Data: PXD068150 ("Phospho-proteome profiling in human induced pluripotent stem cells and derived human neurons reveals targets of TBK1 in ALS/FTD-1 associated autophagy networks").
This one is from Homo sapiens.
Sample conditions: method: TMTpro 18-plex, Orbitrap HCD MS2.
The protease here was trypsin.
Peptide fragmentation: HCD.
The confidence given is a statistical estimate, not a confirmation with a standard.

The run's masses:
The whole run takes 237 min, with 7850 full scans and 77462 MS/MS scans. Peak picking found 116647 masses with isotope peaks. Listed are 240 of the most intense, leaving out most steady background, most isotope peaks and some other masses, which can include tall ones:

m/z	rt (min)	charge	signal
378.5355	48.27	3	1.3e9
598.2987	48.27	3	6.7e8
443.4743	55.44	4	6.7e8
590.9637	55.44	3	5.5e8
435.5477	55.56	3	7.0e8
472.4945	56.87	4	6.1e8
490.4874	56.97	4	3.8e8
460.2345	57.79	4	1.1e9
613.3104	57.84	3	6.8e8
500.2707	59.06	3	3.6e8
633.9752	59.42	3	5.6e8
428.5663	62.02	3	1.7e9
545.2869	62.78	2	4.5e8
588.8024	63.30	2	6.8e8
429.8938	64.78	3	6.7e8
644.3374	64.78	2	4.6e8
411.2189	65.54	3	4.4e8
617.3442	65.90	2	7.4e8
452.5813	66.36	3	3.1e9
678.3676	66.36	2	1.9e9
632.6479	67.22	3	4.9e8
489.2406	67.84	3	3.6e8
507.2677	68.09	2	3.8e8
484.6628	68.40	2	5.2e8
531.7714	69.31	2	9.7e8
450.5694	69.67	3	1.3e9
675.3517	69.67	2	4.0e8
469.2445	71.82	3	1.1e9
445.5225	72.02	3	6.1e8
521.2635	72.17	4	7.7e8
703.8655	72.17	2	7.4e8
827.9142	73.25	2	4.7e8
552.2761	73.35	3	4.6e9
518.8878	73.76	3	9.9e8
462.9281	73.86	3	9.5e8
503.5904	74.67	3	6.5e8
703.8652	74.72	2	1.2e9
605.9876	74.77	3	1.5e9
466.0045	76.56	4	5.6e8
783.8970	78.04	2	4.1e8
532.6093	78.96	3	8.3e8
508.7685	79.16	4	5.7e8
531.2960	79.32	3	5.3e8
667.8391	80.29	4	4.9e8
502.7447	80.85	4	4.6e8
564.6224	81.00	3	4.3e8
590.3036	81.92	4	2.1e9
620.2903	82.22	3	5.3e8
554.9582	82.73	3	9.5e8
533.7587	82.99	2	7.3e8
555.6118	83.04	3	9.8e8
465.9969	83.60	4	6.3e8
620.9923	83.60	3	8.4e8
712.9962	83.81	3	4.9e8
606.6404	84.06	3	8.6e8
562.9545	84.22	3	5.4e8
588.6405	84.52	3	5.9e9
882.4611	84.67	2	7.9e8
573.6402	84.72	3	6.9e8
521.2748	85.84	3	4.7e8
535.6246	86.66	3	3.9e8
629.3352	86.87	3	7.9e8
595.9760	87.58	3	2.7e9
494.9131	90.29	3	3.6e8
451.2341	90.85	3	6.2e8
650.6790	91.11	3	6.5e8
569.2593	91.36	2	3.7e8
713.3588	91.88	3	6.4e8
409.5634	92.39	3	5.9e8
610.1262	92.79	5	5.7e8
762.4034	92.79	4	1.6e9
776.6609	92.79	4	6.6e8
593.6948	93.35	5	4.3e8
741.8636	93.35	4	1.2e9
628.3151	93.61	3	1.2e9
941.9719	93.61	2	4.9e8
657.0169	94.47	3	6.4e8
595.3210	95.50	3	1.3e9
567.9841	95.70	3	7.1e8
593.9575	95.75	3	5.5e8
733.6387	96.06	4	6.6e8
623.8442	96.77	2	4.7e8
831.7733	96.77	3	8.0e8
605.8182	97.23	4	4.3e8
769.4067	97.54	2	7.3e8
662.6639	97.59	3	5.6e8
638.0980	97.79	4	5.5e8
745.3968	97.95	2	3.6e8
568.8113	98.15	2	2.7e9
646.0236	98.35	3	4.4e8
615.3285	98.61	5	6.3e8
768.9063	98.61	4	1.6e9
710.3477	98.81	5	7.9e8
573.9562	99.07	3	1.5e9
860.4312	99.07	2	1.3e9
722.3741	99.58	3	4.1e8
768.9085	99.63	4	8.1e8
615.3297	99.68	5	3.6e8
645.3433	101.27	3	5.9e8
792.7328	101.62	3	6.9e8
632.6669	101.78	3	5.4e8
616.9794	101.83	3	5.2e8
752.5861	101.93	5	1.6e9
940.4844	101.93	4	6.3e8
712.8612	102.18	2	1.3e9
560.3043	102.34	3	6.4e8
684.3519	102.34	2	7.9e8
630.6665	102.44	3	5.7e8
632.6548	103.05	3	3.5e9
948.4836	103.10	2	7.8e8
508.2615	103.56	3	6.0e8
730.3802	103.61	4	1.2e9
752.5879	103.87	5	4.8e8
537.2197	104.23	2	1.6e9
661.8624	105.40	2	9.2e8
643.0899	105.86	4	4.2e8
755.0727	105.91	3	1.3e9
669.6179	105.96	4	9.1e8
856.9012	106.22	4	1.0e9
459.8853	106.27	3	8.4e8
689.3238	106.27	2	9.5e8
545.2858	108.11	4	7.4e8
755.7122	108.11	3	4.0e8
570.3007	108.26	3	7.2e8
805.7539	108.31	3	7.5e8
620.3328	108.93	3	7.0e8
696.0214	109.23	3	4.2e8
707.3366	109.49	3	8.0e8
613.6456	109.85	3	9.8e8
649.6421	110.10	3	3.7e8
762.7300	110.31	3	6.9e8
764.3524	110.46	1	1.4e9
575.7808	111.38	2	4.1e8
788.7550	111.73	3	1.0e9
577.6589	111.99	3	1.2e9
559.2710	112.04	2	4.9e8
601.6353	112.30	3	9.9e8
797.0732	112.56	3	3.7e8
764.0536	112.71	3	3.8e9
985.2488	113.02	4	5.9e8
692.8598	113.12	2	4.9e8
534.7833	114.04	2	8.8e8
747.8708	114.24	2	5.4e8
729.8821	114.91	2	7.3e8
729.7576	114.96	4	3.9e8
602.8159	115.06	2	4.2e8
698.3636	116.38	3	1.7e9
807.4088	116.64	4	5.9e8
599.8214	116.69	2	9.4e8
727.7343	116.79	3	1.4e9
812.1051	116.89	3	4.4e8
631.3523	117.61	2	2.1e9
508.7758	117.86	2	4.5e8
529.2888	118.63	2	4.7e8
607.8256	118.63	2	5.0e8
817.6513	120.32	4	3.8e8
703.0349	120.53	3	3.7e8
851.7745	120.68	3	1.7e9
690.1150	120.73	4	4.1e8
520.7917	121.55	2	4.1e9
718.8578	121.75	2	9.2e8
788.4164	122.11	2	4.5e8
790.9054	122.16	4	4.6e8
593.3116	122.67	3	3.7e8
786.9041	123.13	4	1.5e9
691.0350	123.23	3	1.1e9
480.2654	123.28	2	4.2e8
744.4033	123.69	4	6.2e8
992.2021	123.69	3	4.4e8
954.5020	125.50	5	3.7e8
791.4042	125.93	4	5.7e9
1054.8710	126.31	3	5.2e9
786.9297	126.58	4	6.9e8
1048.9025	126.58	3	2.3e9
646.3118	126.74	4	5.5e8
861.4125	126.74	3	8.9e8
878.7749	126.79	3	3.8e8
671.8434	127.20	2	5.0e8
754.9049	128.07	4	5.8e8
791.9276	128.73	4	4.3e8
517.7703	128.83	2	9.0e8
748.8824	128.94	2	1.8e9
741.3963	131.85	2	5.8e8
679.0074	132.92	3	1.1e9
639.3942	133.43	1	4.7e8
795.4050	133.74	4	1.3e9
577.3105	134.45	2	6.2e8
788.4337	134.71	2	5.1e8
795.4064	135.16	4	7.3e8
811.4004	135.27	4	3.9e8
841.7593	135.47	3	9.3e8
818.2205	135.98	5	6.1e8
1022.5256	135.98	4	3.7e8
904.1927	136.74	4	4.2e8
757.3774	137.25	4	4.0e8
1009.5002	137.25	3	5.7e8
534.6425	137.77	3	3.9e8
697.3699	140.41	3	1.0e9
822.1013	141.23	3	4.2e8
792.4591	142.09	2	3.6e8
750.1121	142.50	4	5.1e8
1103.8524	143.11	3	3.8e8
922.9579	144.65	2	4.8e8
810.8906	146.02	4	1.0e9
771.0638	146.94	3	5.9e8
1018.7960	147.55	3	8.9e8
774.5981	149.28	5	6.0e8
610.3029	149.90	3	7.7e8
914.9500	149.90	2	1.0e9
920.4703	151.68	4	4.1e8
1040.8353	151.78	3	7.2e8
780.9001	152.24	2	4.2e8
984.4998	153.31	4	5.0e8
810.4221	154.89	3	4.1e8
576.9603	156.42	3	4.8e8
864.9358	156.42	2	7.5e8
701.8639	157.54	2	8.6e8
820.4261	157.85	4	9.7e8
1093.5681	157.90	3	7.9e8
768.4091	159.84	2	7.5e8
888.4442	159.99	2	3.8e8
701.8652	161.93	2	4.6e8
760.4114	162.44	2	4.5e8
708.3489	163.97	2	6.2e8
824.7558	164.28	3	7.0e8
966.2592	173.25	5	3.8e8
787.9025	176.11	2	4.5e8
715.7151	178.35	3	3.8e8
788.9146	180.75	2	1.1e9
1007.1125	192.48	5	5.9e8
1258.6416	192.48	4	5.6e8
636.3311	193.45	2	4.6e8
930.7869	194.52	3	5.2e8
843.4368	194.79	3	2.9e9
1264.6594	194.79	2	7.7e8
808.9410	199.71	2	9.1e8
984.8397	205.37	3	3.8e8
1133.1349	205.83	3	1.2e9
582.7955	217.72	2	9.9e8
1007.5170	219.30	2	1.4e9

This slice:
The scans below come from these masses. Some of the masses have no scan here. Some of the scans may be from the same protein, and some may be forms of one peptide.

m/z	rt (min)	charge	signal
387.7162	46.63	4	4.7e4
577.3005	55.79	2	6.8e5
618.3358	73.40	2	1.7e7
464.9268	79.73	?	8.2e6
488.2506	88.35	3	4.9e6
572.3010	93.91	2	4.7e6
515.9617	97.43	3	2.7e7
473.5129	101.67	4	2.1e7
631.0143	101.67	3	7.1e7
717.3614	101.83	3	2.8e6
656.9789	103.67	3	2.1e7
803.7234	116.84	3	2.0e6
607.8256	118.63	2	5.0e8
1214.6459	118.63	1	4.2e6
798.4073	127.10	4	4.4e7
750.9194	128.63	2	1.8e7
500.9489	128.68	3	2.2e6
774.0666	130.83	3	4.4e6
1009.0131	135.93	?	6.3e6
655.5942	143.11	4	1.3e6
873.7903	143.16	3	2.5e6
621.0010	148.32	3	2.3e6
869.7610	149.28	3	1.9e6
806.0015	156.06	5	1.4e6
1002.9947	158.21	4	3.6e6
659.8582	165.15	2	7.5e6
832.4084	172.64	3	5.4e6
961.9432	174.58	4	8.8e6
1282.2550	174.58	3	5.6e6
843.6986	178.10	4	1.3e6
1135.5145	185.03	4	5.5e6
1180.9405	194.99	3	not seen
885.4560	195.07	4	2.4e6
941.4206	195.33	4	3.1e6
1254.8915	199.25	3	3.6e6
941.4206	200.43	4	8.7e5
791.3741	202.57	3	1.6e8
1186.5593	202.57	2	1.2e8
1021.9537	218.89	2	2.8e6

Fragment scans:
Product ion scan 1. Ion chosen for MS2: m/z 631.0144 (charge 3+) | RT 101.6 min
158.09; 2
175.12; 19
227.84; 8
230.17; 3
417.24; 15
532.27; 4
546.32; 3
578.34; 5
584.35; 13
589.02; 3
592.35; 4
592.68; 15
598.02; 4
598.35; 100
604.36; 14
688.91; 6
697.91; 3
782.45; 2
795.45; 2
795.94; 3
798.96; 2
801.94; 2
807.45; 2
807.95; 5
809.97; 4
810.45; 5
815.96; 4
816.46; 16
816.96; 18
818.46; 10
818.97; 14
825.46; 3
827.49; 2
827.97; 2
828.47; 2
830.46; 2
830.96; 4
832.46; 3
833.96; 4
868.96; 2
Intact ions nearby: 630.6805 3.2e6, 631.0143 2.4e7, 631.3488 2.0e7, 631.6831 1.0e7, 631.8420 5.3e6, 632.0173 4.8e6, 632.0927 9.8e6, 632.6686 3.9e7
Marked peaks: 158.09 y1-NH3 | 175.12 y1 | 417.24 y3 | 532.27 y4 | 598.35 precursor-H3PO4^3+ | 688.91 b7-H3PO4^2+ | 809.97 b9-H3PO4^2+
First choice: [TMTpro]-GRLS[Phospho]K[TMTpro]EDIER (prob. 0.90)

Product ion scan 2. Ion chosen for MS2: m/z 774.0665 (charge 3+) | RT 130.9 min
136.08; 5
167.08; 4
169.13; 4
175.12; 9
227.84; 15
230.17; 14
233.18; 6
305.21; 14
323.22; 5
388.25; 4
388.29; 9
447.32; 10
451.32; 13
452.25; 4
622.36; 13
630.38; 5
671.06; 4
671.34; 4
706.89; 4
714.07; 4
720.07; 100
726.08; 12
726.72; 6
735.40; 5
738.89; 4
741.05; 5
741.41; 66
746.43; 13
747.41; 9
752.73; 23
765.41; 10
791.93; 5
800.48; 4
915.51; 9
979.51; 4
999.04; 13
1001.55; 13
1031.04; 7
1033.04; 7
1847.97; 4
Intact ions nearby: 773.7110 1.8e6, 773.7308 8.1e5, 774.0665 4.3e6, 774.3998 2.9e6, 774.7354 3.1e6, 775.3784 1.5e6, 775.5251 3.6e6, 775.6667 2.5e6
Marked peaks: 305.21 whole tag | 452.25 b1 | 622.36 y8-H3PO4^2+ | 630.38 b3-CH4SO | 671.34 y8^2+ | 738.89 b10^2+ | 741.41 precursor-H3PO4^3+ | 746.43 y4-H3PO4 | 752.73 precursor-CH4SO^3+ | 765.41 b4 | 800.48 b5-CH4SO | 915.51 b6-CH4SO | 979.51 b6
First choice: [TMTpro]-M[Oxidation]IEAVDNNLRPK[TMTpro]S[Phospho]E (prob. 0.90)

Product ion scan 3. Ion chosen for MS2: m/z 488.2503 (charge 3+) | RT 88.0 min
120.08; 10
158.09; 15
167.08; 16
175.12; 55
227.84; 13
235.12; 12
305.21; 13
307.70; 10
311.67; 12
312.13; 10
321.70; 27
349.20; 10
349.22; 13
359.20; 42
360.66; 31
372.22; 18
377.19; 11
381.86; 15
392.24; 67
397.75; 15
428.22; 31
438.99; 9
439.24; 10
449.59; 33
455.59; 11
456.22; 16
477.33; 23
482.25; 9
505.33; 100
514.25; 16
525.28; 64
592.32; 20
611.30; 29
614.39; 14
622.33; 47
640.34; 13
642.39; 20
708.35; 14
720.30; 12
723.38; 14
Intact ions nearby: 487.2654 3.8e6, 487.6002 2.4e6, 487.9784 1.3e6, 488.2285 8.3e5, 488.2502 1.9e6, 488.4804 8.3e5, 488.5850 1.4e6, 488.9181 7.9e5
Marked peaks: 158.09 y1-NH3 | 175.12 y1 | 305.21 whole tag | 311.67 y6-H3PO4^2+ | 312.13 y5^2+ | 321.70 b3^2+ | 359.20 y3 | 360.66 y6^2+ | 372.22 b4^2+ | 392.24 b1 | 428.22 y4-H3PO4 | 455.59 precursor-H3PO4^3+ | 477.33 a2 | 482.25 precursor-H2O^3+ | 505.33 b2 | 525.28 y5-H3PO4 | 614.39 a3 | 622.33 y6-H3PO4 | 642.39 b3 | 720.30 y6 | 723.38 y7-H3PO4
First choice: [TMTpro]-SLHTPPS[Phospho]PSR (prob. 0.98)

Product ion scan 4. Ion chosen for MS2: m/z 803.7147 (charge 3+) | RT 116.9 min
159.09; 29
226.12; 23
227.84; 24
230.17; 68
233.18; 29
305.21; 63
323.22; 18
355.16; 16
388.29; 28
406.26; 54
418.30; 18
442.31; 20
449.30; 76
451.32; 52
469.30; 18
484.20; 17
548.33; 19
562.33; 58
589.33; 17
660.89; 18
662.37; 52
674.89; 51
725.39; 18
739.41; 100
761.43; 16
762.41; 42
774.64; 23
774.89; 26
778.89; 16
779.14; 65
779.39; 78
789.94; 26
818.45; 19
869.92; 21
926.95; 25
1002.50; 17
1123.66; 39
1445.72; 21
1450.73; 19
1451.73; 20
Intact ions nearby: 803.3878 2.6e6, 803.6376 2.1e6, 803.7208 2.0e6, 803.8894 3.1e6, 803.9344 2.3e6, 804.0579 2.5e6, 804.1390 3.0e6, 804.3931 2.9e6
Marked peaks: none made
First choice: unidentified

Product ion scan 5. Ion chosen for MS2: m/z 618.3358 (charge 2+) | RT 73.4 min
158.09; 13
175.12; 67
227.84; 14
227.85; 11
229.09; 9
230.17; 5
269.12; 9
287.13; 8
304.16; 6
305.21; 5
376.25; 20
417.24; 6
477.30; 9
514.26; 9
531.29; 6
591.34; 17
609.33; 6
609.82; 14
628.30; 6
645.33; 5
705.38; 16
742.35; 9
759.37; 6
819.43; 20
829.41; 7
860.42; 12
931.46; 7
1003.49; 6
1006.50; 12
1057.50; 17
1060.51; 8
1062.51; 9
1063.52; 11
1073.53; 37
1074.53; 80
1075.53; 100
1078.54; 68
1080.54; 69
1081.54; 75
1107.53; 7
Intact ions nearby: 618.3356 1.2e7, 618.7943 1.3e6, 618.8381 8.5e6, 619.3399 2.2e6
Marked peaks: 158.09 y1-NH3 | 175.12 y1 | 287.13 y2-NH3 | 304.16 y2 | 305.21 whole tag | 376.25 b1 | 417.24 y3 | 477.30 b2 | 514.26 y4-NH3 | 531.29 y4 | 591.34 b3 | 609.33 precursor-H2O^2+ | 609.82 precursor-NH3^2+ | 628.30 y5-NH3 | 645.33 y5 | 705.38 b4 | 742.35 y6-NH3 | 759.37 y6 | 819.43 b5 | 860.42 y7
First choice: [TMTpro]-ATNNNLER (prob. 0.99)

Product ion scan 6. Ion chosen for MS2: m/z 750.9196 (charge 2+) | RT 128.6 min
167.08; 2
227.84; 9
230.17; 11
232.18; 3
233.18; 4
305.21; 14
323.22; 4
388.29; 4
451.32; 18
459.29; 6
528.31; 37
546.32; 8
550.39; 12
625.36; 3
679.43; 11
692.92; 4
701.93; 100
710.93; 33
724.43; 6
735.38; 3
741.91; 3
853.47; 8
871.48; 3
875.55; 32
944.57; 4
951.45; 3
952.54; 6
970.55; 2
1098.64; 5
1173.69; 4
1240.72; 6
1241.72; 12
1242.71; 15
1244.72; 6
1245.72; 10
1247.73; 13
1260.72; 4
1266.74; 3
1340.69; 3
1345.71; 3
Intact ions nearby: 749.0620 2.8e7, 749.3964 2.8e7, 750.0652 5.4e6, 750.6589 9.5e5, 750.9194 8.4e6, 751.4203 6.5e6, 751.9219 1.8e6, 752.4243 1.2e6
Marked peaks: 305.21 whole tag | 451.32 y1 | 459.29 b2 | 528.31 b3-H3PO4 | 550.39 y2 | 625.36 b4-H3PO4 | 679.43 y3 | 701.93 precursor-H3PO4^2+ | 724.43 b5-H3PO4 | 741.91 precursor-H2O^2+ | 853.47 b6-H3PO4 | 875.55 y5 | 944.57 y6-H3PO4 | 951.45 b6 | 952.54 b7-H3PO4
First choice: [TMTpro]-PGS[Phospho]PVEVK[TMTpro] (prob. 0.99)

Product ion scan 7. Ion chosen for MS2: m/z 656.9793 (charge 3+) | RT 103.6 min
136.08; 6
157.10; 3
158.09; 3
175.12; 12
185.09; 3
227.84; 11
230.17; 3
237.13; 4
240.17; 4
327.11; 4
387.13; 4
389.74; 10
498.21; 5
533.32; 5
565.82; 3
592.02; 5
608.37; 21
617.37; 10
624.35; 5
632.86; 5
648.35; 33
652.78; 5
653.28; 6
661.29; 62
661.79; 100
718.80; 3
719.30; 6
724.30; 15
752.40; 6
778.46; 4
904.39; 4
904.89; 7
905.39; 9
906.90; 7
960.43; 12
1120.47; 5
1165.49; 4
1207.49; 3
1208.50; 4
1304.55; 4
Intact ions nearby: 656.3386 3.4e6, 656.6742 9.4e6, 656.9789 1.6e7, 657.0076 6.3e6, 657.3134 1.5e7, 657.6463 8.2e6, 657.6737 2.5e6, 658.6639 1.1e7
Marked peaks: 136.08 imm(Y) | 157.10 int. PS-CO | 158.09 y1-NH3 | 175.12 y1 | 185.09 int. PS | 387.13 int. PEC[Carbamidomethyl] | 498.21 y3 | 533.32 b2 | 648.35 b3 | 652.78 y10-NH3^2+ | 653.28 y10-NH3^2+ 13C | 661.29 y10^2+ | 661.79 y10^2+ 13C | 718.80 y11^2+ | 719.30 y11^2+ 13C | 724.30 y5 | 960.43 y7-NH3 | 1120.47 y8-NH3 | 1207.49 y9-NH3 | 1208.50 y9-NH3 13C | 1304.55 y10-NH3
First choice: [TMTpro]-LDDPSC[Carbamidomethyl]PRPEC[Carbamidomethyl]YR (prob. 0.90)

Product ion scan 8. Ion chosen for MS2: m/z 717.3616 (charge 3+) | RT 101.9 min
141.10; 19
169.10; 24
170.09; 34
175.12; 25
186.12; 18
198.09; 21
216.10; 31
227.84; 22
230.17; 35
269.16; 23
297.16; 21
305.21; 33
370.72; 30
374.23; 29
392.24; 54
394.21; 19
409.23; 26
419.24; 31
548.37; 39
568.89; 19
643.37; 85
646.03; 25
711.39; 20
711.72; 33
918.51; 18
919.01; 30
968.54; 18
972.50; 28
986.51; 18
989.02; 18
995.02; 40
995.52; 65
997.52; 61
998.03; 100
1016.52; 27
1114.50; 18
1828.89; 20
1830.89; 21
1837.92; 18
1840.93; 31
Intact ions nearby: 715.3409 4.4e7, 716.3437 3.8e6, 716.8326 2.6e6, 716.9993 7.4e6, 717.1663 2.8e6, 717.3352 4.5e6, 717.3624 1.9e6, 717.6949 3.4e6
Marked peaks: 175.12 y1 | 305.21 whole tag | 392.24 b1 | 409.23 y3 | 643.37 b4 | 1016.52 y10-H3PO4 | 1114.50 y10
First choice: [TMTpro]-SPPGPPAQPAATPTS[Phospho]PHR (prob. 0.65); alternatively [TMTpro]-SPPGPPAQPAAT[Phospho]PTSPHR (prob. 0.15); alternatively [TMTpro]-SPPGPPAQPAATPT[Phospho]SPHR (prob. 0.05)
Positional isomers that this scan does not fully resolve.

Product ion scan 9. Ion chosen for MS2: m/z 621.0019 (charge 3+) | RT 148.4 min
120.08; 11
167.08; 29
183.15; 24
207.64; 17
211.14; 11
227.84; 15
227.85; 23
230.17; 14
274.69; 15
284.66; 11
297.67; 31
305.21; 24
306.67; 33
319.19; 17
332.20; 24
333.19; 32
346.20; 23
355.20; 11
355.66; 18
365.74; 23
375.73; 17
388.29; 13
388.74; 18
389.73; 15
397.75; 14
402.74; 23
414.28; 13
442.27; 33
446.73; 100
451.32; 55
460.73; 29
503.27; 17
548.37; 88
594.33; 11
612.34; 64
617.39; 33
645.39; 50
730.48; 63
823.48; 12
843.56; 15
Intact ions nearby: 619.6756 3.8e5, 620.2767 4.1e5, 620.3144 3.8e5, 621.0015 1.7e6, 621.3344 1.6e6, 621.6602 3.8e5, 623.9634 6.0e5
Marked peaks: 183.15 int. PL-CO | 211.14 int. PL | 274.69 y2^2+ | 305.21 whole tag | 306.67 b3-H3PO4^2+ | 355.20 b4-H3PO4^2+ | 355.66 b3^2+ | 365.74 y4-H3PO4^2+ | 414.28 a1 | 442.27 b1 | 451.32 y1 | 460.73 b5^2+ | 548.37 y2 | 612.34 b3-H3PO4 | 617.39 y3-H3PO4 | 730.48 y4-H3PO4 | 843.56 y5-H3PO4
First choice: [TMTpro]-HTS[Phospho]PLIIS[Phospho]PK[TMTpro] (prob. 0.80); alternatively [TMTpro]-HT[Phospho]SPLIIS[Phospho]PK[TMTpro] (prob. 0.20)
Positional isomers that this scan does not fully resolve.

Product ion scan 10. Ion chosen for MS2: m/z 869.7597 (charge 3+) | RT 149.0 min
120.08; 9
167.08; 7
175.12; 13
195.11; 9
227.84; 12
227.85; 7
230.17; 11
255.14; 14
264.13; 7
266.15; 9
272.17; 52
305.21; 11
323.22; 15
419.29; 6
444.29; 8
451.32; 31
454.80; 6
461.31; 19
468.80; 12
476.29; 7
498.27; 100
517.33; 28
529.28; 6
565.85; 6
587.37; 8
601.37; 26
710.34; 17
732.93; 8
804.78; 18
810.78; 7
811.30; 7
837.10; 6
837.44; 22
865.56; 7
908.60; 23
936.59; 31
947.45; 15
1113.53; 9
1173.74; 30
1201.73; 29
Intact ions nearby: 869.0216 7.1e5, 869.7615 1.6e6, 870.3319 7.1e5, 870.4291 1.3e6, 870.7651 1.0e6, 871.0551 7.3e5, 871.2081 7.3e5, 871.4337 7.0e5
Marked peaks: 175.12 y1 | 195.11 int. PP | 255.14 y2-NH3 | 266.15 int. APP | 272.17 y2 | 305.21 whole tag | 461.31 b1 | 468.80 b6^2+ | 476.29 int. PPPLA | 498.27 y4 | 517.33 b7^2+ | 565.85 b8^2+ | 601.37 b9^2+ | 710.34 y6 | 732.93 b12-H3PO4^2+ | 837.10 precursor-H3PO4^3+ | 865.56 b5 | 908.60 a6 | 936.59 b6 | 947.45 y9-H3PO4 | 1173.74 a9 | 1201.73 b9
First choice: [TMTpro]-RPPPLAPPAPPS[Phospho]PAS[Phospho]PDPEPR (prob. 0.99)

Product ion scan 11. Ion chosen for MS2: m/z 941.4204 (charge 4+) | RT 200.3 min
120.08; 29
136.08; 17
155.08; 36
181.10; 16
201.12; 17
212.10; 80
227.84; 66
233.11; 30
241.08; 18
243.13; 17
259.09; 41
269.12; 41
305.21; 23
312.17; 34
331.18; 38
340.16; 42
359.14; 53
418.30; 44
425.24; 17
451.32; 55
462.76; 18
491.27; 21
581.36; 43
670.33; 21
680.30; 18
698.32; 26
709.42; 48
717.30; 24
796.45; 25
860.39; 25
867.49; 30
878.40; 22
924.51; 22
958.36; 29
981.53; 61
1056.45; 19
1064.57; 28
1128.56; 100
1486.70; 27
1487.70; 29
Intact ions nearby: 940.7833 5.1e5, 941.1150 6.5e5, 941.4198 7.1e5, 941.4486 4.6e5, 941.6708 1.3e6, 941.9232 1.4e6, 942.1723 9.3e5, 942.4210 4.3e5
Marked peaks: 120.08 imm(F) | 136.08 imm(Y) | 212.10 int. PGG | 233.11 y2 | 269.12 int. PGGG | 305.21 whole tag | 340.16 int. PGGGA | 359.14 int. GGM[Oxidation]P | 418.30 b1 | 581.36 b2 | 709.42 b3 | 796.45 b4 | 867.49 b5 | 924.51 b6 | 981.53 b7 | 1064.57 b8-CH4SO | 1128.56 b8 | 1486.70 b12 | 1487.70 b12 13C
First choice: [TMTpro]-LYQSAGGM[Oxidation]PGGM[Oxidation]PGGFPGGGAPPSGGASS[Phospho]GPTIEEVD (prob. 0.25); alternatively [TMTpro]-LYQSAGGM[Oxidation]PGGM[Oxidation]PGGFPGGGAPPSGGAS[Phospho]SGPTIEEVD (prob. 0.25); alternatively [TMTpro]-LYQSAGGM[Oxidation]PGGM[Oxidation]PGGFPGGGAPPS[Phospho]GGASSGPTIEEVD (prob. 0.20); alternatively [TMTpro]-LYQSAGGM[Oxidation]PGGM[Oxidation]PGGFPGGGAPPSGGASSGPT[Phospho]IEEVD (prob. 0.20)
Positional isomers that this scan does not fully resolve.

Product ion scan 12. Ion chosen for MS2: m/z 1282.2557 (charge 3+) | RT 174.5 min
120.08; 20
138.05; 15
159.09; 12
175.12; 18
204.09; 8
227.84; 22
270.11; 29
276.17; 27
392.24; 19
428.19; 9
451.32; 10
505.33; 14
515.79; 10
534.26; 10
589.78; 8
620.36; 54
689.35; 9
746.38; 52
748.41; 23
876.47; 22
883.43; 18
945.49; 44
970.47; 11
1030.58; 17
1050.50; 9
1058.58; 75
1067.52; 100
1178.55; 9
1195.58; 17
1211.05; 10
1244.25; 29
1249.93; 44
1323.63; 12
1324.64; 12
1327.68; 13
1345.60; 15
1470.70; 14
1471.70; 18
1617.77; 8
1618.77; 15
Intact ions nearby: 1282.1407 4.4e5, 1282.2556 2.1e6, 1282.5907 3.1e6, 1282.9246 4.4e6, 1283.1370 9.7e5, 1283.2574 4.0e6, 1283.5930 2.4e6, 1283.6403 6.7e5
Marked peaks: 120.08 imm(F) | 159.09 imm(W) | 175.12 y1 | 270.11 int. PGD | 276.17 y2 | 392.24 b1 | 505.33 b2 | 534.26 y10^2+ | 589.78 y11-NH3^2+ | 620.36 b3 | 689.35 y6 | 746.38 y7 | 748.41 b4 | 876.47 b5 | 883.43 y8 | 945.49 b6-H3PO4 | 970.47 y9 | 1050.50 y10-NH3 | 1058.58 b7-H3PO4 | 1067.52 y10 | 1178.55 y11-NH3 | 1195.58 y11 | 1323.63 y12 | 1324.64 y12 13C | 1327.68 b10-H3PO4 | 1470.70 y13 | 1471.70 y13 13C | 1617.77 y14 | 1618.77 y14 13C
First choice: [TMTpro]-SIDQQS[Phospho]LPGDWSEQNSAFFQQPSHGGNLETR (prob. 0.98)

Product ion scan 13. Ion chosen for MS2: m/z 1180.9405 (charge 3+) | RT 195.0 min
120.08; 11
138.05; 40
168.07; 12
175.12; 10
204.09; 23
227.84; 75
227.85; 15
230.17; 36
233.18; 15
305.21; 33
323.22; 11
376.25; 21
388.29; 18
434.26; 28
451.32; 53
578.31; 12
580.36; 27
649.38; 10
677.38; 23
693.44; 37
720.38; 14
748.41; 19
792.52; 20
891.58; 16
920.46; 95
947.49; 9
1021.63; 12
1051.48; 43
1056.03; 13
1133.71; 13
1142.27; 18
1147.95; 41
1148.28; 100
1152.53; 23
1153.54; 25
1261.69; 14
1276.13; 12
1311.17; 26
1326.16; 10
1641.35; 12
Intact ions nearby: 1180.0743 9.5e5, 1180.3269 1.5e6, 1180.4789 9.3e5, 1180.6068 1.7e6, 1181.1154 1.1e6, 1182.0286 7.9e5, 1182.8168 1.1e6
Marked peaks: 305.21 whole tag | 434.26 b1 | 451.32 y1 | 578.31 b3 | 580.36 y2 | 649.38 a4 | 677.38 b4 | 693.44 y3 | 748.41 b5 | 792.52 y4 | 891.58 y5 | 920.46 b7 | 947.49 b12^2+ | 1133.71 y7
First choice: [TMTpro]-ESGVAGDPWK[TMTpro]EETDT[Phospho]DLEVVLEK[TMTpro] picked at isotope +2 (prob. 0.50); alternatively [TMTpro]-ESGVAGDPWK[TMTpro]EET[Phospho]DTDLEVVLEK[TMTpro] picked at isotope +2 (prob. 0.45)
Positional isomers that this scan does not fully resolve.

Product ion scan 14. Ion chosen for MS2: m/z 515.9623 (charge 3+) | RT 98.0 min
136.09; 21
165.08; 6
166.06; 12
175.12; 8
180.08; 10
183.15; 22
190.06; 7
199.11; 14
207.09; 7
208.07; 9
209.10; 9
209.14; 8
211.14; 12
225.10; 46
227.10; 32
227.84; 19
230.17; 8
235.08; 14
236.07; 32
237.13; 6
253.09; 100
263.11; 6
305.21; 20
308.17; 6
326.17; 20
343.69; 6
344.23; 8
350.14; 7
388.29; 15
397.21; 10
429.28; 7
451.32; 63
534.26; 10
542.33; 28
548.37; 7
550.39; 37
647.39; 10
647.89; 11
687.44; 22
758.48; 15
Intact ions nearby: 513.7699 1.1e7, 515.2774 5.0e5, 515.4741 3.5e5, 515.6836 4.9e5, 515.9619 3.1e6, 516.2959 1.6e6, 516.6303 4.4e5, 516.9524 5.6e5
Marked peaks: 183.15 int. PL-CO | 199.11 int. PE-CO | 209.10 int. AH | 209.14 int. HV-CO | 211.14 int. PL | 225.10 a2 | 227.10 int. PE | 235.08 b2-H2O | 237.13 int. HV | 253.09 b2 | 305.21 whole tag | 308.17 int. VAH | 326.17 int. PEV | 344.23 y3^2+ | 350.14 b3 | 397.21 int. PEVA | 429.28 y5^2+ | 451.32 y1 | 534.26 int. PEVAH | 542.33 y7^2+ | 550.39 y2 | 647.39 y9^2+ | 647.89 y9^2+ 13C | 687.44 y3 | 758.48 y4
First choice: DHPLPEVAHVK[TMTpro] (prob. 0.99)

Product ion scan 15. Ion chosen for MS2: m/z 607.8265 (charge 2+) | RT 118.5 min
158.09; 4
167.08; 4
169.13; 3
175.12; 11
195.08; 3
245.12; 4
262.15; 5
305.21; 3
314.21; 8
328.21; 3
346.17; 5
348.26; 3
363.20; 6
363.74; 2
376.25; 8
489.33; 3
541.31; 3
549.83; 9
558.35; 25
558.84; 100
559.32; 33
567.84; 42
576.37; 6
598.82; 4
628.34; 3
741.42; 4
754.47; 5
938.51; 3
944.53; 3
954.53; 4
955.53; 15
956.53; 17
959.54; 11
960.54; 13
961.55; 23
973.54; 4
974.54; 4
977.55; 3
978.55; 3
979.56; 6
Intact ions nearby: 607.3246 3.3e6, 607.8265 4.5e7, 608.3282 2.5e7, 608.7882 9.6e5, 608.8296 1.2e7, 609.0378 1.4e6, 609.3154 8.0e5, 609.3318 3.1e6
Marked peaks: 158.09 y1-NH3 | 175.12 y1 | 245.12 y2-NH3 | 262.15 y2 | 305.21 whole tag | 346.17 y3-NH3 | 348.26 a1 | 363.20 y3 | 376.25 b1 | 489.33 b2 | 541.31 y5-H2O | 558.35 b3-H3PO4 | 558.84 precursor-H3PO4^2+ | 559.32 y5 | 598.82 precursor-H2O^2+ | 628.34 a3 | 741.42 y7-H3PO4 | 754.47 b5-H3PO4
First choice: [TMTpro]-ALS[Phospho]PVTSR (prob. 0.99)

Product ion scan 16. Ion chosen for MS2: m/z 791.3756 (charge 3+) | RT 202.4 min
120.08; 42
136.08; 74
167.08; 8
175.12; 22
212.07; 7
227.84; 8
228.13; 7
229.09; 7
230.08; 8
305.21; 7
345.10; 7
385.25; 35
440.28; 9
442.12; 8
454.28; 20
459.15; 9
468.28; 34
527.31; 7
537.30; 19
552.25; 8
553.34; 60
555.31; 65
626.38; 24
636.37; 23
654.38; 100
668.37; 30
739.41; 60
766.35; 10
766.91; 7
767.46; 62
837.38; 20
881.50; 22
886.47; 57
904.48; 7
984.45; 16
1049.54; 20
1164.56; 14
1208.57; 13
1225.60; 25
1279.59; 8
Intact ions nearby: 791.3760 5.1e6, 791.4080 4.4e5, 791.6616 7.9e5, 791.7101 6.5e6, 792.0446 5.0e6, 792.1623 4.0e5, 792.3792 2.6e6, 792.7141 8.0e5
Marked peaks: 120.08 imm(F) | 136.08 imm(Y) | 175.12 y1 | 228.13 int. LN | 229.09 int. NN | 230.08 int. ND | 305.21 whole tag | 345.10 int. NDD | 385.25 y3 | 440.28 a1 | 454.28 y4-H3PO4 | 459.15 int. NNDD | 468.28 b1 | 527.31 a2 | 537.30 b2-H2O | 552.25 y4 | 553.34 y5-H3PO4 | 555.31 b2 | 626.38 a3 | 636.37 b3-H2O | 654.38 b3 | 668.37 y6-H3PO4 | 739.41 y7-H3PO4 | 766.35 y6 | 767.46 b4 | 837.38 y7 | 881.50 b5 | 886.47 y8-H3PO4 | 984.45 y8 | 1049.54 y9-H3PO4 | 1164.56 y10-H3PO4 | 1208.57 b8-NH3 | 1225.60 b8 | 1279.59 y11-H3PO4
First choice: [TMTpro]-YSVLNNDDYFADVS[Phospho]PLR (prob. 0.99)

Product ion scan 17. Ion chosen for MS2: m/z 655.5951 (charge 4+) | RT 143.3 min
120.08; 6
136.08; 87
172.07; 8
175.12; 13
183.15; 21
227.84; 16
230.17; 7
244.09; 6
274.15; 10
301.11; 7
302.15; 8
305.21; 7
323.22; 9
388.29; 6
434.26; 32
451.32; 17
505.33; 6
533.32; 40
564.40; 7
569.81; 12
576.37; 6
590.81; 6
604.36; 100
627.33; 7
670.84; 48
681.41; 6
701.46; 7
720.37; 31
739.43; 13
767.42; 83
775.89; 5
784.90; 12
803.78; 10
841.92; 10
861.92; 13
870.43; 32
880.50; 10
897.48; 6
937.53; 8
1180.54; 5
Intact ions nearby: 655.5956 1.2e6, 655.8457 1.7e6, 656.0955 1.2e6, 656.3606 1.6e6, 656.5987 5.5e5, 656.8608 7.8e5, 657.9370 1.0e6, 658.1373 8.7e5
Marked peaks: 136.08 imm(Y) | 172.07 int. GN | 175.12 y1 | 244.09 int. NE | 301.11 int. GNE | 305.21 whole tag | 434.26 b1 | 505.33 a2 | 533.32 b2 | 569.81 y6^2+ | 576.37 a3 | 604.36 b3 | 627.33 y7^2+ | 670.84 y8^2+ | 720.37 y9^2+ | 739.43 a4 | 767.42 b4 | 775.89 y10-H2O^2+ | 784.90 y10^2+ | 841.92 y11^2+ | 861.92 y12-NH3^2+ | 870.43 y12^2+ | 880.50 b5 | 937.53 b6
First choice: [TMTpro]-EVAYLGNEVSDEEC[Carbamidomethyl]LK[TMTpro]R (prob. 0.99)

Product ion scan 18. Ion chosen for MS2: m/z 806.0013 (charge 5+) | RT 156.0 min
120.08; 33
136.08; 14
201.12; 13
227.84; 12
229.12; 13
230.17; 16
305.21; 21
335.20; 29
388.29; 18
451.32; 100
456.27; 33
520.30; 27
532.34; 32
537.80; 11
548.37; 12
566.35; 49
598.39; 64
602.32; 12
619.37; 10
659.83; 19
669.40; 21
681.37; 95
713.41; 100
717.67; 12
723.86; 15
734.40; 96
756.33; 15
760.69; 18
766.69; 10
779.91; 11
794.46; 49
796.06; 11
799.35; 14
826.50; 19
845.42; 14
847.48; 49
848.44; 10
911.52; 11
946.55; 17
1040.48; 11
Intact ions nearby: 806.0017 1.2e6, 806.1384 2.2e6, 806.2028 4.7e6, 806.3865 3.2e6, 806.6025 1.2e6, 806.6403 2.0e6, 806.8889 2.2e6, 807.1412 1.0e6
Marked peaks: 120.08 imm(F) | 136.08 imm(Y) | 201.12 int. LD-CO | 229.12 int. LD | 305.21 whole tag | 335.20 b3^2+ | 451.32 y1 | 456.27 b5^2+ | 532.34 b2 | 537.80 b6^2+ | 566.35 y2 | 602.32 b7^2+ | 659.83 b8^2+ | 669.40 b3 | 681.37 y3 | 723.86 b9^2+ | 794.46 y4 | 796.06 b14^3+ | 911.52 b5 | 946.55 y6-H2O | 1040.48 b22^3+
First choice: [TMTpro]-INHLEYEDQYK[TMTpro]DDNFGEGNDGGILDDK[TMTpro] (prob. 0.99)

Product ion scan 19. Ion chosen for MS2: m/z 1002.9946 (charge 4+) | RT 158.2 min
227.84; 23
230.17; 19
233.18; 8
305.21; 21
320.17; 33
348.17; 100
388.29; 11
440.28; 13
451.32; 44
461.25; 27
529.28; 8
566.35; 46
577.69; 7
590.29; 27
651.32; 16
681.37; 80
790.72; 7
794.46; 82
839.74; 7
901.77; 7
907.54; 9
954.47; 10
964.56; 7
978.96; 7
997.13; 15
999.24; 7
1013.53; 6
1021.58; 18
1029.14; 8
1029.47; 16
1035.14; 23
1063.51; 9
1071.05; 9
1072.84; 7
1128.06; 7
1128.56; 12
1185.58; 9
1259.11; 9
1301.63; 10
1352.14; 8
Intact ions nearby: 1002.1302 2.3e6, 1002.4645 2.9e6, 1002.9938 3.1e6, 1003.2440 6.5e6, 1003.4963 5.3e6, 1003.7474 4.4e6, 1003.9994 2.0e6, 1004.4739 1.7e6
Marked peaks: 305.21 whole tag | 348.17 int. N[Ammonia-loss]HL | 451.32 y1 | 529.28 b6^2+ | 566.35 y2 | 651.32 b8^2+ | 681.37 y3 | 794.46 y4 | 907.54 y5 | 964.56 y6 | 1021.58 y7 | 1128.06 b13^2+ | 1128.56 b13^2+ 13C | 1301.63 b8
First choice: [TMTpro]-IN[Ammonia-loss]HLEYEDQYK[TMTpro]DDNFGEGNDGGILDDK[TMTpro] (prob. 0.35)

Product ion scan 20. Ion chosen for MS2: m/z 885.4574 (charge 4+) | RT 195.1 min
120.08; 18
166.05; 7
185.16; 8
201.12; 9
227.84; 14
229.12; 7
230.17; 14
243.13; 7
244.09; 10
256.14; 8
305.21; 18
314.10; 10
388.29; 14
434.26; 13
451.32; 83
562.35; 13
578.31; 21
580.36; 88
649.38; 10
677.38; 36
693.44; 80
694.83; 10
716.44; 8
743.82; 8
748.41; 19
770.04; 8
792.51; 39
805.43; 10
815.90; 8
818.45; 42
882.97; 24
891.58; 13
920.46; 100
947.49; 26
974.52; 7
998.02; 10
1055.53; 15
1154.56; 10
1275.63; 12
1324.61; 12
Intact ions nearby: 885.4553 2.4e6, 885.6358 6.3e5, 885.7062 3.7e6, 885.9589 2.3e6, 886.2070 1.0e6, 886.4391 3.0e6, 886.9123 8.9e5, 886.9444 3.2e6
Marked peaks: 201.12 int. DL-CO | 229.12 int. DL | 243.13 int. LE | 244.09 int. AGD | 305.21 whole tag | 434.26 b1 | 451.32 y1 | 562.35 y2-H2O | 578.31 b3 | 580.36 y2 | 649.38 a4 | 677.38 b4 | 693.44 y3 | 716.44 int. PWK[TMTpro] | 748.41 b5 | 792.51 y4 | 805.43 b6 | 818.45 b10^2+ | 882.97 b11^2+ | 891.58 y5 | 920.46 b7 | 947.49 b12^2+ | 974.52 int. PWK[TMTpro]EE | 998.02 b13^2+ | 1055.53 b14^2+ | 1154.56 b16-H3PO4^2+ | 1275.63 b18-H3PO4^2+ | 1324.61 b18^2+
First choice: [TMTpro]-ESGVAGDPWK[TMTpro]EETDT[Phospho]DLEVVLEK[TMTpro] (prob. 0.90); alternatively [TMTpro]-ESGVAGDPWK[TMTpro]EET[Phospho]DTDLEVVLEK[TMTpro] (prob. 0.05)
Positional isomers that this scan does not fully resolve.

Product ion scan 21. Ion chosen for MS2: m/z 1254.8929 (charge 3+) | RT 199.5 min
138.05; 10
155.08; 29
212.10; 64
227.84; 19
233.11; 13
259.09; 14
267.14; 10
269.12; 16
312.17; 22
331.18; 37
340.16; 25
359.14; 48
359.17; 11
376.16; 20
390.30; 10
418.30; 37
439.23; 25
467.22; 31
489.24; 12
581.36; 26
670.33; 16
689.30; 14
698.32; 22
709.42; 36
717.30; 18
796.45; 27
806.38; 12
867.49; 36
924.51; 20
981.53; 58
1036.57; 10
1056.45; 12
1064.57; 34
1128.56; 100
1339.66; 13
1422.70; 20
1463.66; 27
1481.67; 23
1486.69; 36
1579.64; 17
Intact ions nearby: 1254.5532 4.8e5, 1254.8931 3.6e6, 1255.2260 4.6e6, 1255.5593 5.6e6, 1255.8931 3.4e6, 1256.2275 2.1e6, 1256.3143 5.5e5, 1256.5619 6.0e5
Marked peaks: 155.08 int. PG | 212.10 int. PGG | 233.11 y2 | 259.09 int. EE | 269.12 int. PGGG | 340.16 int. PGGGA | 359.14 int. GGM[Oxidation]P | 359.17 int. PGGF | 390.30 a1 | 418.30 b1 | 467.22 int. PPSGGA | 581.36 b2 | 709.42 b3 | 796.45 b4 | 867.49 b5 | 924.51 b6 | 981.53 b7 | 1064.57 b8-CH4SO | 1128.56 b8 | 1339.66 b11 | 1422.70 b12-CH4SO | 1481.67 y16-H3PO4 | 1486.69 b12 | 1579.64 y16
First choice: [TMTpro]-LYQSAGGM[Oxidation]PGGM[Oxidation]PGGFPGGGAPPSGGASS[Phospho]GPTIEEVD (prob. 0.30); alternatively [TMTpro]-LYQSAGGM[Oxidation]PGGM[Oxidation]PGGFPGGGAPPSGGAS[Phospho]SGPTIEEVD (prob. 0.25); alternatively [TMTpro]-LYQSAGGM[Oxidation]PGGM[Oxidation]PGGFPGGGAPPS[Phospho]GGASSGPTIEEVD (prob. 0.20); alternatively [TMTpro]-LYQSAGGM[Oxidation]PGGM[Oxidation]PGGFPGGGAPPSGGASSGPT[Phospho]IEEVD (prob. 0.15)
Positional isomers that this scan does not fully resolve.

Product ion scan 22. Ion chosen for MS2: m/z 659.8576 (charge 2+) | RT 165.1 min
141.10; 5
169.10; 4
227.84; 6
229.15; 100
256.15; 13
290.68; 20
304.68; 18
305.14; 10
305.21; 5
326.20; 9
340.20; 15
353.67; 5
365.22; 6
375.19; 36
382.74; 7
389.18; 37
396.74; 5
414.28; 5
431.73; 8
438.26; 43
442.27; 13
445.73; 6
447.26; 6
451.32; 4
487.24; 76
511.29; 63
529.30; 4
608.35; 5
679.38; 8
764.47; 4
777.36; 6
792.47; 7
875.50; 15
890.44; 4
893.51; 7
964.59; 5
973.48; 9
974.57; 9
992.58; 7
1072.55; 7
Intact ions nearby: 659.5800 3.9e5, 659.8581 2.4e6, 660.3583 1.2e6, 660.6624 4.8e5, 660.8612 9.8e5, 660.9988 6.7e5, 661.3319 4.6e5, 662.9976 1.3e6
Marked peaks: 141.10 int. PA-CO | 169.10 int. PA | 229.15 y2 | 305.21 whole tag | 340.20 b4-H3PO4^2+ | 389.18 b4^2+ | 396.74 b5-H3PO4^2+ | 414.28 a1 | 442.27 b1 | 445.73 b5^2+ | 447.26 b6-H3PO4^2+ | 487.24 b6-H2O^2+ | 511.29 b2-H3PO4 | 608.35 b3-H3PO4 | 679.38 b4-H3PO4 | 777.36 b4 | 792.47 b5-H3PO4 | 890.44 b5 | 893.51 b6-H3PO4 | 973.48 b6-H2O | 992.58 b7-H3PO4 | 1072.55 b7-H2O
First choice: [TMTpro]-HS[Phospho]PALTVPL (prob. 0.99)

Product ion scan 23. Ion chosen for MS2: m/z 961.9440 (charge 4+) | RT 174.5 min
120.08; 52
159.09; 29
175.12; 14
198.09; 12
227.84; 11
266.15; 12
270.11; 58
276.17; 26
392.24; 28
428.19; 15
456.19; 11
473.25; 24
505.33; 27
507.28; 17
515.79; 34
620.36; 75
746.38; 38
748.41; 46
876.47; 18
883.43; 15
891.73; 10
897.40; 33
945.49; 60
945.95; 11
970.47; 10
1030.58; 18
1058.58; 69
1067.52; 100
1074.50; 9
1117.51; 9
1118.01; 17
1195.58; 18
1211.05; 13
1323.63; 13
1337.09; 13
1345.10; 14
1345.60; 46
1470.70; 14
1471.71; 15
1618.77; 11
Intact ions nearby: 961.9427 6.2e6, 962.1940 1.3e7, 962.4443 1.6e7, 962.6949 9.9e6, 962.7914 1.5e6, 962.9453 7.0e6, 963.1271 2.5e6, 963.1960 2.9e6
Same neutral mass as scan 12, at another charge and at about the same time. Recurring here: that scan's y2, y7, y8, y9, y10, y11, y12 and y13.
Marked peaks: 120.08 imm(F) | 159.09 imm(W) | 175.12 y1 | 270.11 int. PGD | 276.17 y2 | 392.24 b1 | 456.19 int. PGDW | 505.33 b2 | 620.36 b3 | 746.38 y7 | 748.41 b4 | 876.47 b5 | 883.43 y8 | 945.49 b6-H3PO4 | 970.47 y9 | 1058.58 b7-H3PO4 | 1067.52 y10 | 1117.51 y20^2+ | 1118.01 y20^2+ 13C | 1195.58 y11 | 1323.63 y12 | 1345.10 y24^2+ | 1470.70 y13 | 1471.71 y13 13C
First choice: [TMTpro]-SIDQQS[Phospho]LPGDWSEQNSAFFQQPSHGGNLETR (prob. 0.99)

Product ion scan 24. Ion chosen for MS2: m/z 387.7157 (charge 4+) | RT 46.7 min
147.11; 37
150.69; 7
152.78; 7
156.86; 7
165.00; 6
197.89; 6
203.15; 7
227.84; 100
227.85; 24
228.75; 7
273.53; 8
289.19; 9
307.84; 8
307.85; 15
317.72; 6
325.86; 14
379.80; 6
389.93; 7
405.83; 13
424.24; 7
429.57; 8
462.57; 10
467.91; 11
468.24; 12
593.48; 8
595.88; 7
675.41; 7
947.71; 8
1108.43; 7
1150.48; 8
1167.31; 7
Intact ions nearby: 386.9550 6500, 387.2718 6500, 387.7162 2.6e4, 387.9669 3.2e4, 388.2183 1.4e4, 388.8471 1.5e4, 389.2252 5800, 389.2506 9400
Marked peaks: none made
First choice: no confident match

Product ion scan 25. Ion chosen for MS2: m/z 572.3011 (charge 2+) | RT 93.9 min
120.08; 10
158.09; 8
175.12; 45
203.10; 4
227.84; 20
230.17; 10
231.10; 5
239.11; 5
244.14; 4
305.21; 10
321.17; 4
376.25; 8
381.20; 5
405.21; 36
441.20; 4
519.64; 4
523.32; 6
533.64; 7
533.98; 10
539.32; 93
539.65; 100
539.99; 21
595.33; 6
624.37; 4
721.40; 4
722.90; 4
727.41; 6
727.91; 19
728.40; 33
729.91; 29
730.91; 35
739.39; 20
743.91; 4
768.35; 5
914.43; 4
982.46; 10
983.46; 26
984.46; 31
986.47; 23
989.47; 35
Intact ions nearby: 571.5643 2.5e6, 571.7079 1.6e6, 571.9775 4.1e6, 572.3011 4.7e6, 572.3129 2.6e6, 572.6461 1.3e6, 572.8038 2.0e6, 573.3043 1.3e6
Marked peaks: 120.08 imm(F) | 158.09 y1-NH3 | 175.12 y1 | 305.21 whole tag | 376.25 b1 | 405.21 y3 | 523.32 b2 | 624.37 b3 | 739.39 b4 | 768.35 y6
First choice: [TMTpro]-AFTDTER (prob. 0.95)

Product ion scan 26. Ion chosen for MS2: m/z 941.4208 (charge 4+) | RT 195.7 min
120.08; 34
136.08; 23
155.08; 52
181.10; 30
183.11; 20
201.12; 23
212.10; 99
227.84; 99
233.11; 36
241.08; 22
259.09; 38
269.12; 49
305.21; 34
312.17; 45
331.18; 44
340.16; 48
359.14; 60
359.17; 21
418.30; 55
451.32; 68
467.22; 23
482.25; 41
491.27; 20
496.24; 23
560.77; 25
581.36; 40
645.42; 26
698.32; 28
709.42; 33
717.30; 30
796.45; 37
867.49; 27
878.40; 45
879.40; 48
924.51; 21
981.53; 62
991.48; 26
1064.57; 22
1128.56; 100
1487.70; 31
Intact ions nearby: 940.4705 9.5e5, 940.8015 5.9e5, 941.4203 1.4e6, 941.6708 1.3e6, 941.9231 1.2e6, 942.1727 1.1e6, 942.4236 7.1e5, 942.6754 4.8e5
Marked peaks: 120.08 imm(F) | 136.08 imm(Y) | 212.10 int. PGG | 233.11 y2 | 269.12 int. PGGG | 305.21 whole tag | 340.16 int. PGGGA | 359.14 int. GGM[Oxidation]P | 359.17 int. PGGF | 418.30 b1 | 467.22 int. PPSGGA | 581.36 b2 | 709.42 b3 | 796.45 b4 | 867.49 b5 | 924.51 b6 | 981.53 b7 | 1064.57 b8-CH4SO | 1128.56 b8
First choice: [TMTpro]-LYQSAGGM[Oxidation]PGGM[Oxidation]PGGFPGGGAPPSGGAS[Phospho]SGPTIEEVD (prob. 0.25); alternatively [TMTpro]-LYQSAGGM[Oxidation]PGGM[Oxidation]PGGFPGGGAPPS[Phospho]GGASSGPTIEEVD (prob. 0.25); alternatively [TMTpro]-LYQSAGGM[Oxidation]PGGM[Oxidation]PGGFPGGGAPPSGGASS[Phospho]GPTIEEVD (prob. 0.20); alternatively [TMTpro]-LYQSAGGM[Oxidation]PGGM[Oxidation]PGGFPGGGAPPSGGASSGPT[Phospho]IEEVD (prob. 0.20)
Positional isomers that this scan does not fully resolve.

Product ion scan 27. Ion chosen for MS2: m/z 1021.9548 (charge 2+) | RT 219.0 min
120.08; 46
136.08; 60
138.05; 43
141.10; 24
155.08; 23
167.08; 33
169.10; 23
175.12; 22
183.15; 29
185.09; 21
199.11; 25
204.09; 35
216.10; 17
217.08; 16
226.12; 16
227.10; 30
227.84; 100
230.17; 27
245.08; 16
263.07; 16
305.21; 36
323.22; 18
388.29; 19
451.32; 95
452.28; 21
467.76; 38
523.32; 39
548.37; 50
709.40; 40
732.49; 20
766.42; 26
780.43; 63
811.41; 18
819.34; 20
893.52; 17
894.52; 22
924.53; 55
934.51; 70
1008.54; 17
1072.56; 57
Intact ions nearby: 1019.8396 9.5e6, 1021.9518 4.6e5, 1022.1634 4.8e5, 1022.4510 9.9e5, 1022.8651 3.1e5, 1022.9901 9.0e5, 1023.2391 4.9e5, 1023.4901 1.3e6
Marked peaks: 120.08 imm(F) | 136.08 imm(Y) | 305.21 whole tag | 452.28 b1 | 523.32 b2 | 709.40 b3 | 780.43 b4 | 893.52 b5 | 1008.54 b6
First choice: [TMTpro]-FAWAIDM[Oxidation]ADEDYEF (prob. 0.90)

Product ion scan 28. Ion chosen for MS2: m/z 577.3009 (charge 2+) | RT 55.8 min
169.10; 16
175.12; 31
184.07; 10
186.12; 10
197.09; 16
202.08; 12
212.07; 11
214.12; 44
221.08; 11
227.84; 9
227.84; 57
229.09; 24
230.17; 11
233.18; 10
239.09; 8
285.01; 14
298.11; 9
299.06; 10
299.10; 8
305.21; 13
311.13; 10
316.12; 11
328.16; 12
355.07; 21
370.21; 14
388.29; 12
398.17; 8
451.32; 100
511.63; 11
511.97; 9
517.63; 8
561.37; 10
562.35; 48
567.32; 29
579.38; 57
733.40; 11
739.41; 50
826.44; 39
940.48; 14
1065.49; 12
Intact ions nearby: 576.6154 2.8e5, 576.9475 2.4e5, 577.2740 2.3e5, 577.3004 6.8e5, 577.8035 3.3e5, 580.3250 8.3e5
Marked peaks: 184.07 int. NS-H2O | 186.12 a2 | 197.09 b2-NH3 | 202.08 int. NS | 214.12 b2 | 229.09 int. NN | 298.11 int. NNS-H2O | 305.21 whole tag | 311.13 b3-NH3 | 316.12 int. NNS | 328.16 b3 | 398.17 b4-NH3 | 451.32 y1 | 561.37 y2-H2O | 562.35 y2-NH3 | 579.38 y2 | 739.41 y3 | 826.44 y4 | 940.48 y5
First choice: VNNSC[Carbamidomethyl]QK[TMTpro] (prob. 0.99)

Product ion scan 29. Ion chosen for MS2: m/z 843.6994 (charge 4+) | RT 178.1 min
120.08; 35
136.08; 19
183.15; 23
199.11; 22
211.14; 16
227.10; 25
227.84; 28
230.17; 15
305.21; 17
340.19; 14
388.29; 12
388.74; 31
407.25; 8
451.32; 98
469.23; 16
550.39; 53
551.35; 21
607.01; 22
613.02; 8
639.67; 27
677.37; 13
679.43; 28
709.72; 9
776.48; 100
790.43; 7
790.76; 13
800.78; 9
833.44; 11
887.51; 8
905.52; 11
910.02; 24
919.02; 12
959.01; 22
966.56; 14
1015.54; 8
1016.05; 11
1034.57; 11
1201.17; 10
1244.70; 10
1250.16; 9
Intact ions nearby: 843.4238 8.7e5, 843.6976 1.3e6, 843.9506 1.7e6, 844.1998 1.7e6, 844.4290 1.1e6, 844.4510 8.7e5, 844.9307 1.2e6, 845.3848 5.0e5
Marked peaks: 120.08 imm(F) | 183.15 int. IP-CO | 199.11 int. EP-CO | 211.14 int. IP | 227.10 int. EP | 305.21 whole tag | 340.19 int. PLE | 388.74 y4^2+ | 407.25 b5-H3PO4^2+ | 451.32 y1 | 469.23 int. PLEE | 550.39 y2 | 679.43 y3 | 776.48 y4 | 887.51 y5-H2O | 905.52 y5 | 959.01 b11-H3PO4^2+ | 1015.54 b12-H3PO4^2+ | 1016.05 b12-H3PO4^2+ 13C | 1034.57 y6 | 1244.70 y8
First choice: [TMTpro]-SRPVS[Phospho]VK[TMTpro]T[Phospho]FEDIPLEEPEVK[TMTpro] (prob. 0.50); alternatively [TMTpro]-S[Phospho]RPVSVK[TMTpro]T[Phospho]FEDIPLEEPEVK[TMTpro] (prob. 0.35)
Positional isomers that this scan does not fully resolve.

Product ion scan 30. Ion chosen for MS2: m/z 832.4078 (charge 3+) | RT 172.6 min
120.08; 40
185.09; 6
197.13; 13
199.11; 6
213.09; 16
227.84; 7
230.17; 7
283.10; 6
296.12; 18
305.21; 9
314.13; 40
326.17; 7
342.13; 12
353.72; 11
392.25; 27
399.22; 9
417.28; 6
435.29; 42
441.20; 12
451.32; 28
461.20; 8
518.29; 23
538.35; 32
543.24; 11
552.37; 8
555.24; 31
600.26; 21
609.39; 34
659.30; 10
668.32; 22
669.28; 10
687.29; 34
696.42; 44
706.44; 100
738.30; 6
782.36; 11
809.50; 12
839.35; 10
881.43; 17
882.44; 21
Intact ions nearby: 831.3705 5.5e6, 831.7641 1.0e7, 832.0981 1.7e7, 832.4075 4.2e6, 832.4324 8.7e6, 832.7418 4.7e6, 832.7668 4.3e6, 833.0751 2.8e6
Marked peaks: 120.08 imm(F) | 185.09 int. PD-CO | 199.11 int. TP | 213.09 int. PD | 296.12 int. TPD-H2O | 305.21 whole tag | 314.13 int. TPD | 326.17 int. DIP | 342.13 int. PDE | 353.72 y4^2+ | 392.25 b1 | 451.32 y1 | 461.20 int. FPTD | 543.24 b2 | 552.37 y2 | 600.26 b3 | 609.39 y3 | 659.30 a4 | 669.28 b4-H2O | 687.29 b4 | 706.44 y4
First choice: [TMTpro]-SC[Trioxidation]GSSTPDEFPTDIPGTK[TMTpro] (prob. 0.40)

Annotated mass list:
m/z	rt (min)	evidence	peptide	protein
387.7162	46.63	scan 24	unassigned	-
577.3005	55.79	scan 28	VNNSC[Carbamidomethyl]QK[TMTpro]	CMAS
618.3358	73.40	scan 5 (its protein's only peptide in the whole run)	[TMTpro]-ATNNNLER	USP13 (rests on one peptide)
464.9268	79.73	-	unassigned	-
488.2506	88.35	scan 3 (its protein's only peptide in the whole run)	[TMTpro]-SLHTPPS[Phospho]PSR	CNOT2 (rests on one peptide)
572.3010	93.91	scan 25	[TMTpro]-AFTDTER	HSPA8 (or a close relative)
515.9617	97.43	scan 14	DHPLPEVAHVK[TMTpro]	COX4I1
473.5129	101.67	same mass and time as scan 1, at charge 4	[TMTpro]-GRLS[Phospho]K[TMTpro]EDIER	HSPA8
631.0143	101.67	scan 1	[TMTpro]-GRLS[Phospho]K[TMTpro]EDIER	HSPA8
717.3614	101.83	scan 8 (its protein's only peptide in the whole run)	[TMTpro]-SPPGPPAQPAATPTS[Phospho]PHR (site uncertain)	SPEG (rests on one peptide)
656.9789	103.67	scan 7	[TMTpro]-LDDPSC[Carbamidomethyl]PRPEC[Carbamidomethyl]YR	EIF2S3 (or a close relative)
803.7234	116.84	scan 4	unassigned	-
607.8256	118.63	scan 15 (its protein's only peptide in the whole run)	[TMTpro]-ALS[Phospho]PVTSR	EP400 (rests on one peptide)
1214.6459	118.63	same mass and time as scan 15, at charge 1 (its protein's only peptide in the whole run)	[TMTpro]-ALS[Phospho]PVTSR	EP400 (rests on one peptide)
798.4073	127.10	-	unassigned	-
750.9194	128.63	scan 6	[TMTpro]-PGS[Phospho]PVEVK[TMTpro]	CBFA2T2
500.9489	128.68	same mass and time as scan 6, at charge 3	[TMTpro]-PGS[Phospho]PVEVK[TMTpro]	CBFA2T2
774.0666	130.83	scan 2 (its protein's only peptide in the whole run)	[TMTpro]-M[Oxidation]IEAVDNNLRPK[TMTpro]S[Phospho]E	ANO6 (rests on one peptide)
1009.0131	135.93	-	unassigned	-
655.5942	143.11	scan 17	[TMTpro]-EVAYLGNEVSDEEC[Carbamidomethyl]LK[TMTpro]R	CMAS
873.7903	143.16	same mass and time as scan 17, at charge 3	[TMTpro]-EVAYLGNEVSDEEC[Carbamidomethyl]LK[TMTpro]R	CMAS
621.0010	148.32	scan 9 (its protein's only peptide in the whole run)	[TMTpro]-HTS[Phospho]PLIIS[Phospho]PK[TMTpro] (site uncertain)	TOGARAM1 (rests on one peptide)
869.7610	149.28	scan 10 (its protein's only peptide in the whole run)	[TMTpro]-RPPPLAPPAPPS[Phospho]PAS[Phospho]PDPEPR	UTF1 (rests on one peptide)
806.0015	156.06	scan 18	[TMTpro]-INHLEYEDQYK[TMTpro]DDNFGEGNDGGILDDK[TMTpro]	RAD21
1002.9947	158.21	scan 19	[TMTpro]-IN[Ammonia-loss]HLEYEDQYK[TMTpro]DDNFGEGNDGGILDDK[TMTpro] (only a guess)	RAD21, if the peptide is right
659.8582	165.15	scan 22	[TMTpro]-HS[Phospho]PALTVPL	CBFA2T2
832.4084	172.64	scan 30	[TMTpro]-SC[Trioxidation]GSSTPDEFPTDIPGTK[TMTpro] (only a guess)	EIF2S3, if the peptide is right
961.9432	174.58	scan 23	[TMTpro]-SIDQQS[Phospho]LPGDWSEQNSAFFQQPSHGGNLETR	GRIP1
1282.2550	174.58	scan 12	[TMTpro]-SIDQQS[Phospho]LPGDWSEQNSAFFQQPSHGGNLETR	GRIP1
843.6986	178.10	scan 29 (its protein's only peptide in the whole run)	[TMTpro]-SRPVS[Phospho]VK[TMTpro]T[Phospho]FEDIPLEEPEVK[TMTpro] (site uncertain)	KDR (rests on one peptide)
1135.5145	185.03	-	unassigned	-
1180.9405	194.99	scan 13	[TMTpro]-ESGVAGDPWK[TMTpro]EETDT[Phospho]DLEVVLEK[TMTpro] picked at isotope +2 (site uncertain)	KNOP1
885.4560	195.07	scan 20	[TMTpro]-ESGVAGDPWK[TMTpro]EETDT[Phospho]DLEVVLEK[TMTpro] (site uncertain)	KNOP1
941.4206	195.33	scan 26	[TMTpro]-LYQSAGGM[Oxidation]PGGM[Oxidation]PGGFPGGGAPPSGGAS[Phospho]SGPTIEEVD (site uncertain)	HSPA8
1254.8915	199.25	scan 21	[TMTpro]-LYQSAGGM[Oxidation]PGGM[Oxidation]PGGFPGGGAPPSGGASS[Phospho]GPTIEEVD (site uncertain)	HSPA8
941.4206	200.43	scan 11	[TMTpro]-LYQSAGGM[Oxidation]PGGM[Oxidation]PGGFPGGGAPPSGGASS[Phospho]GPTIEEVD (site uncertain)	HSPA8
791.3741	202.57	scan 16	[TMTpro]-YSVLNNDDYFADVS[Phospho]PLR	KNOP1
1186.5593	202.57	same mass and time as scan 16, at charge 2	[TMTpro]-YSVLNNDDYFADVS[Phospho]PLR	KNOP1
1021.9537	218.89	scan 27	[TMTpro]-FAWAIDM[Oxidation]ADEDYEF	TOP1

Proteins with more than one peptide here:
- Scans 1, 11, 21, 25 and 26: 3 peptides of Heat shock cognate 71 kDa protein (HSPA8, P11142). These scans cover residues 43-49, 508-517 and 610-646 of its 646 residues. 1 of the peptides could also come from a close relative.
- Scans 6 and 22: 2 peptides of Protein CBFA2T2 (CBFA2T2, O43439). These scans cover residues 31-38 and 269-277 of its 604 residues.
- Scans 13, 16 and 20: 2 peptides of Lysine-rich nucleolar protein 1 (KNOP1, Q1ED39). These scans cover residues 29-45 and 296-318 of its 458 residues.
- Scans 17 and 28: 2 peptides of N-acylneuraminate cytidylyltransferase (CMAS, Q8NFW8). These scans cover residues 367-383 and 428-434 of its 434 residues.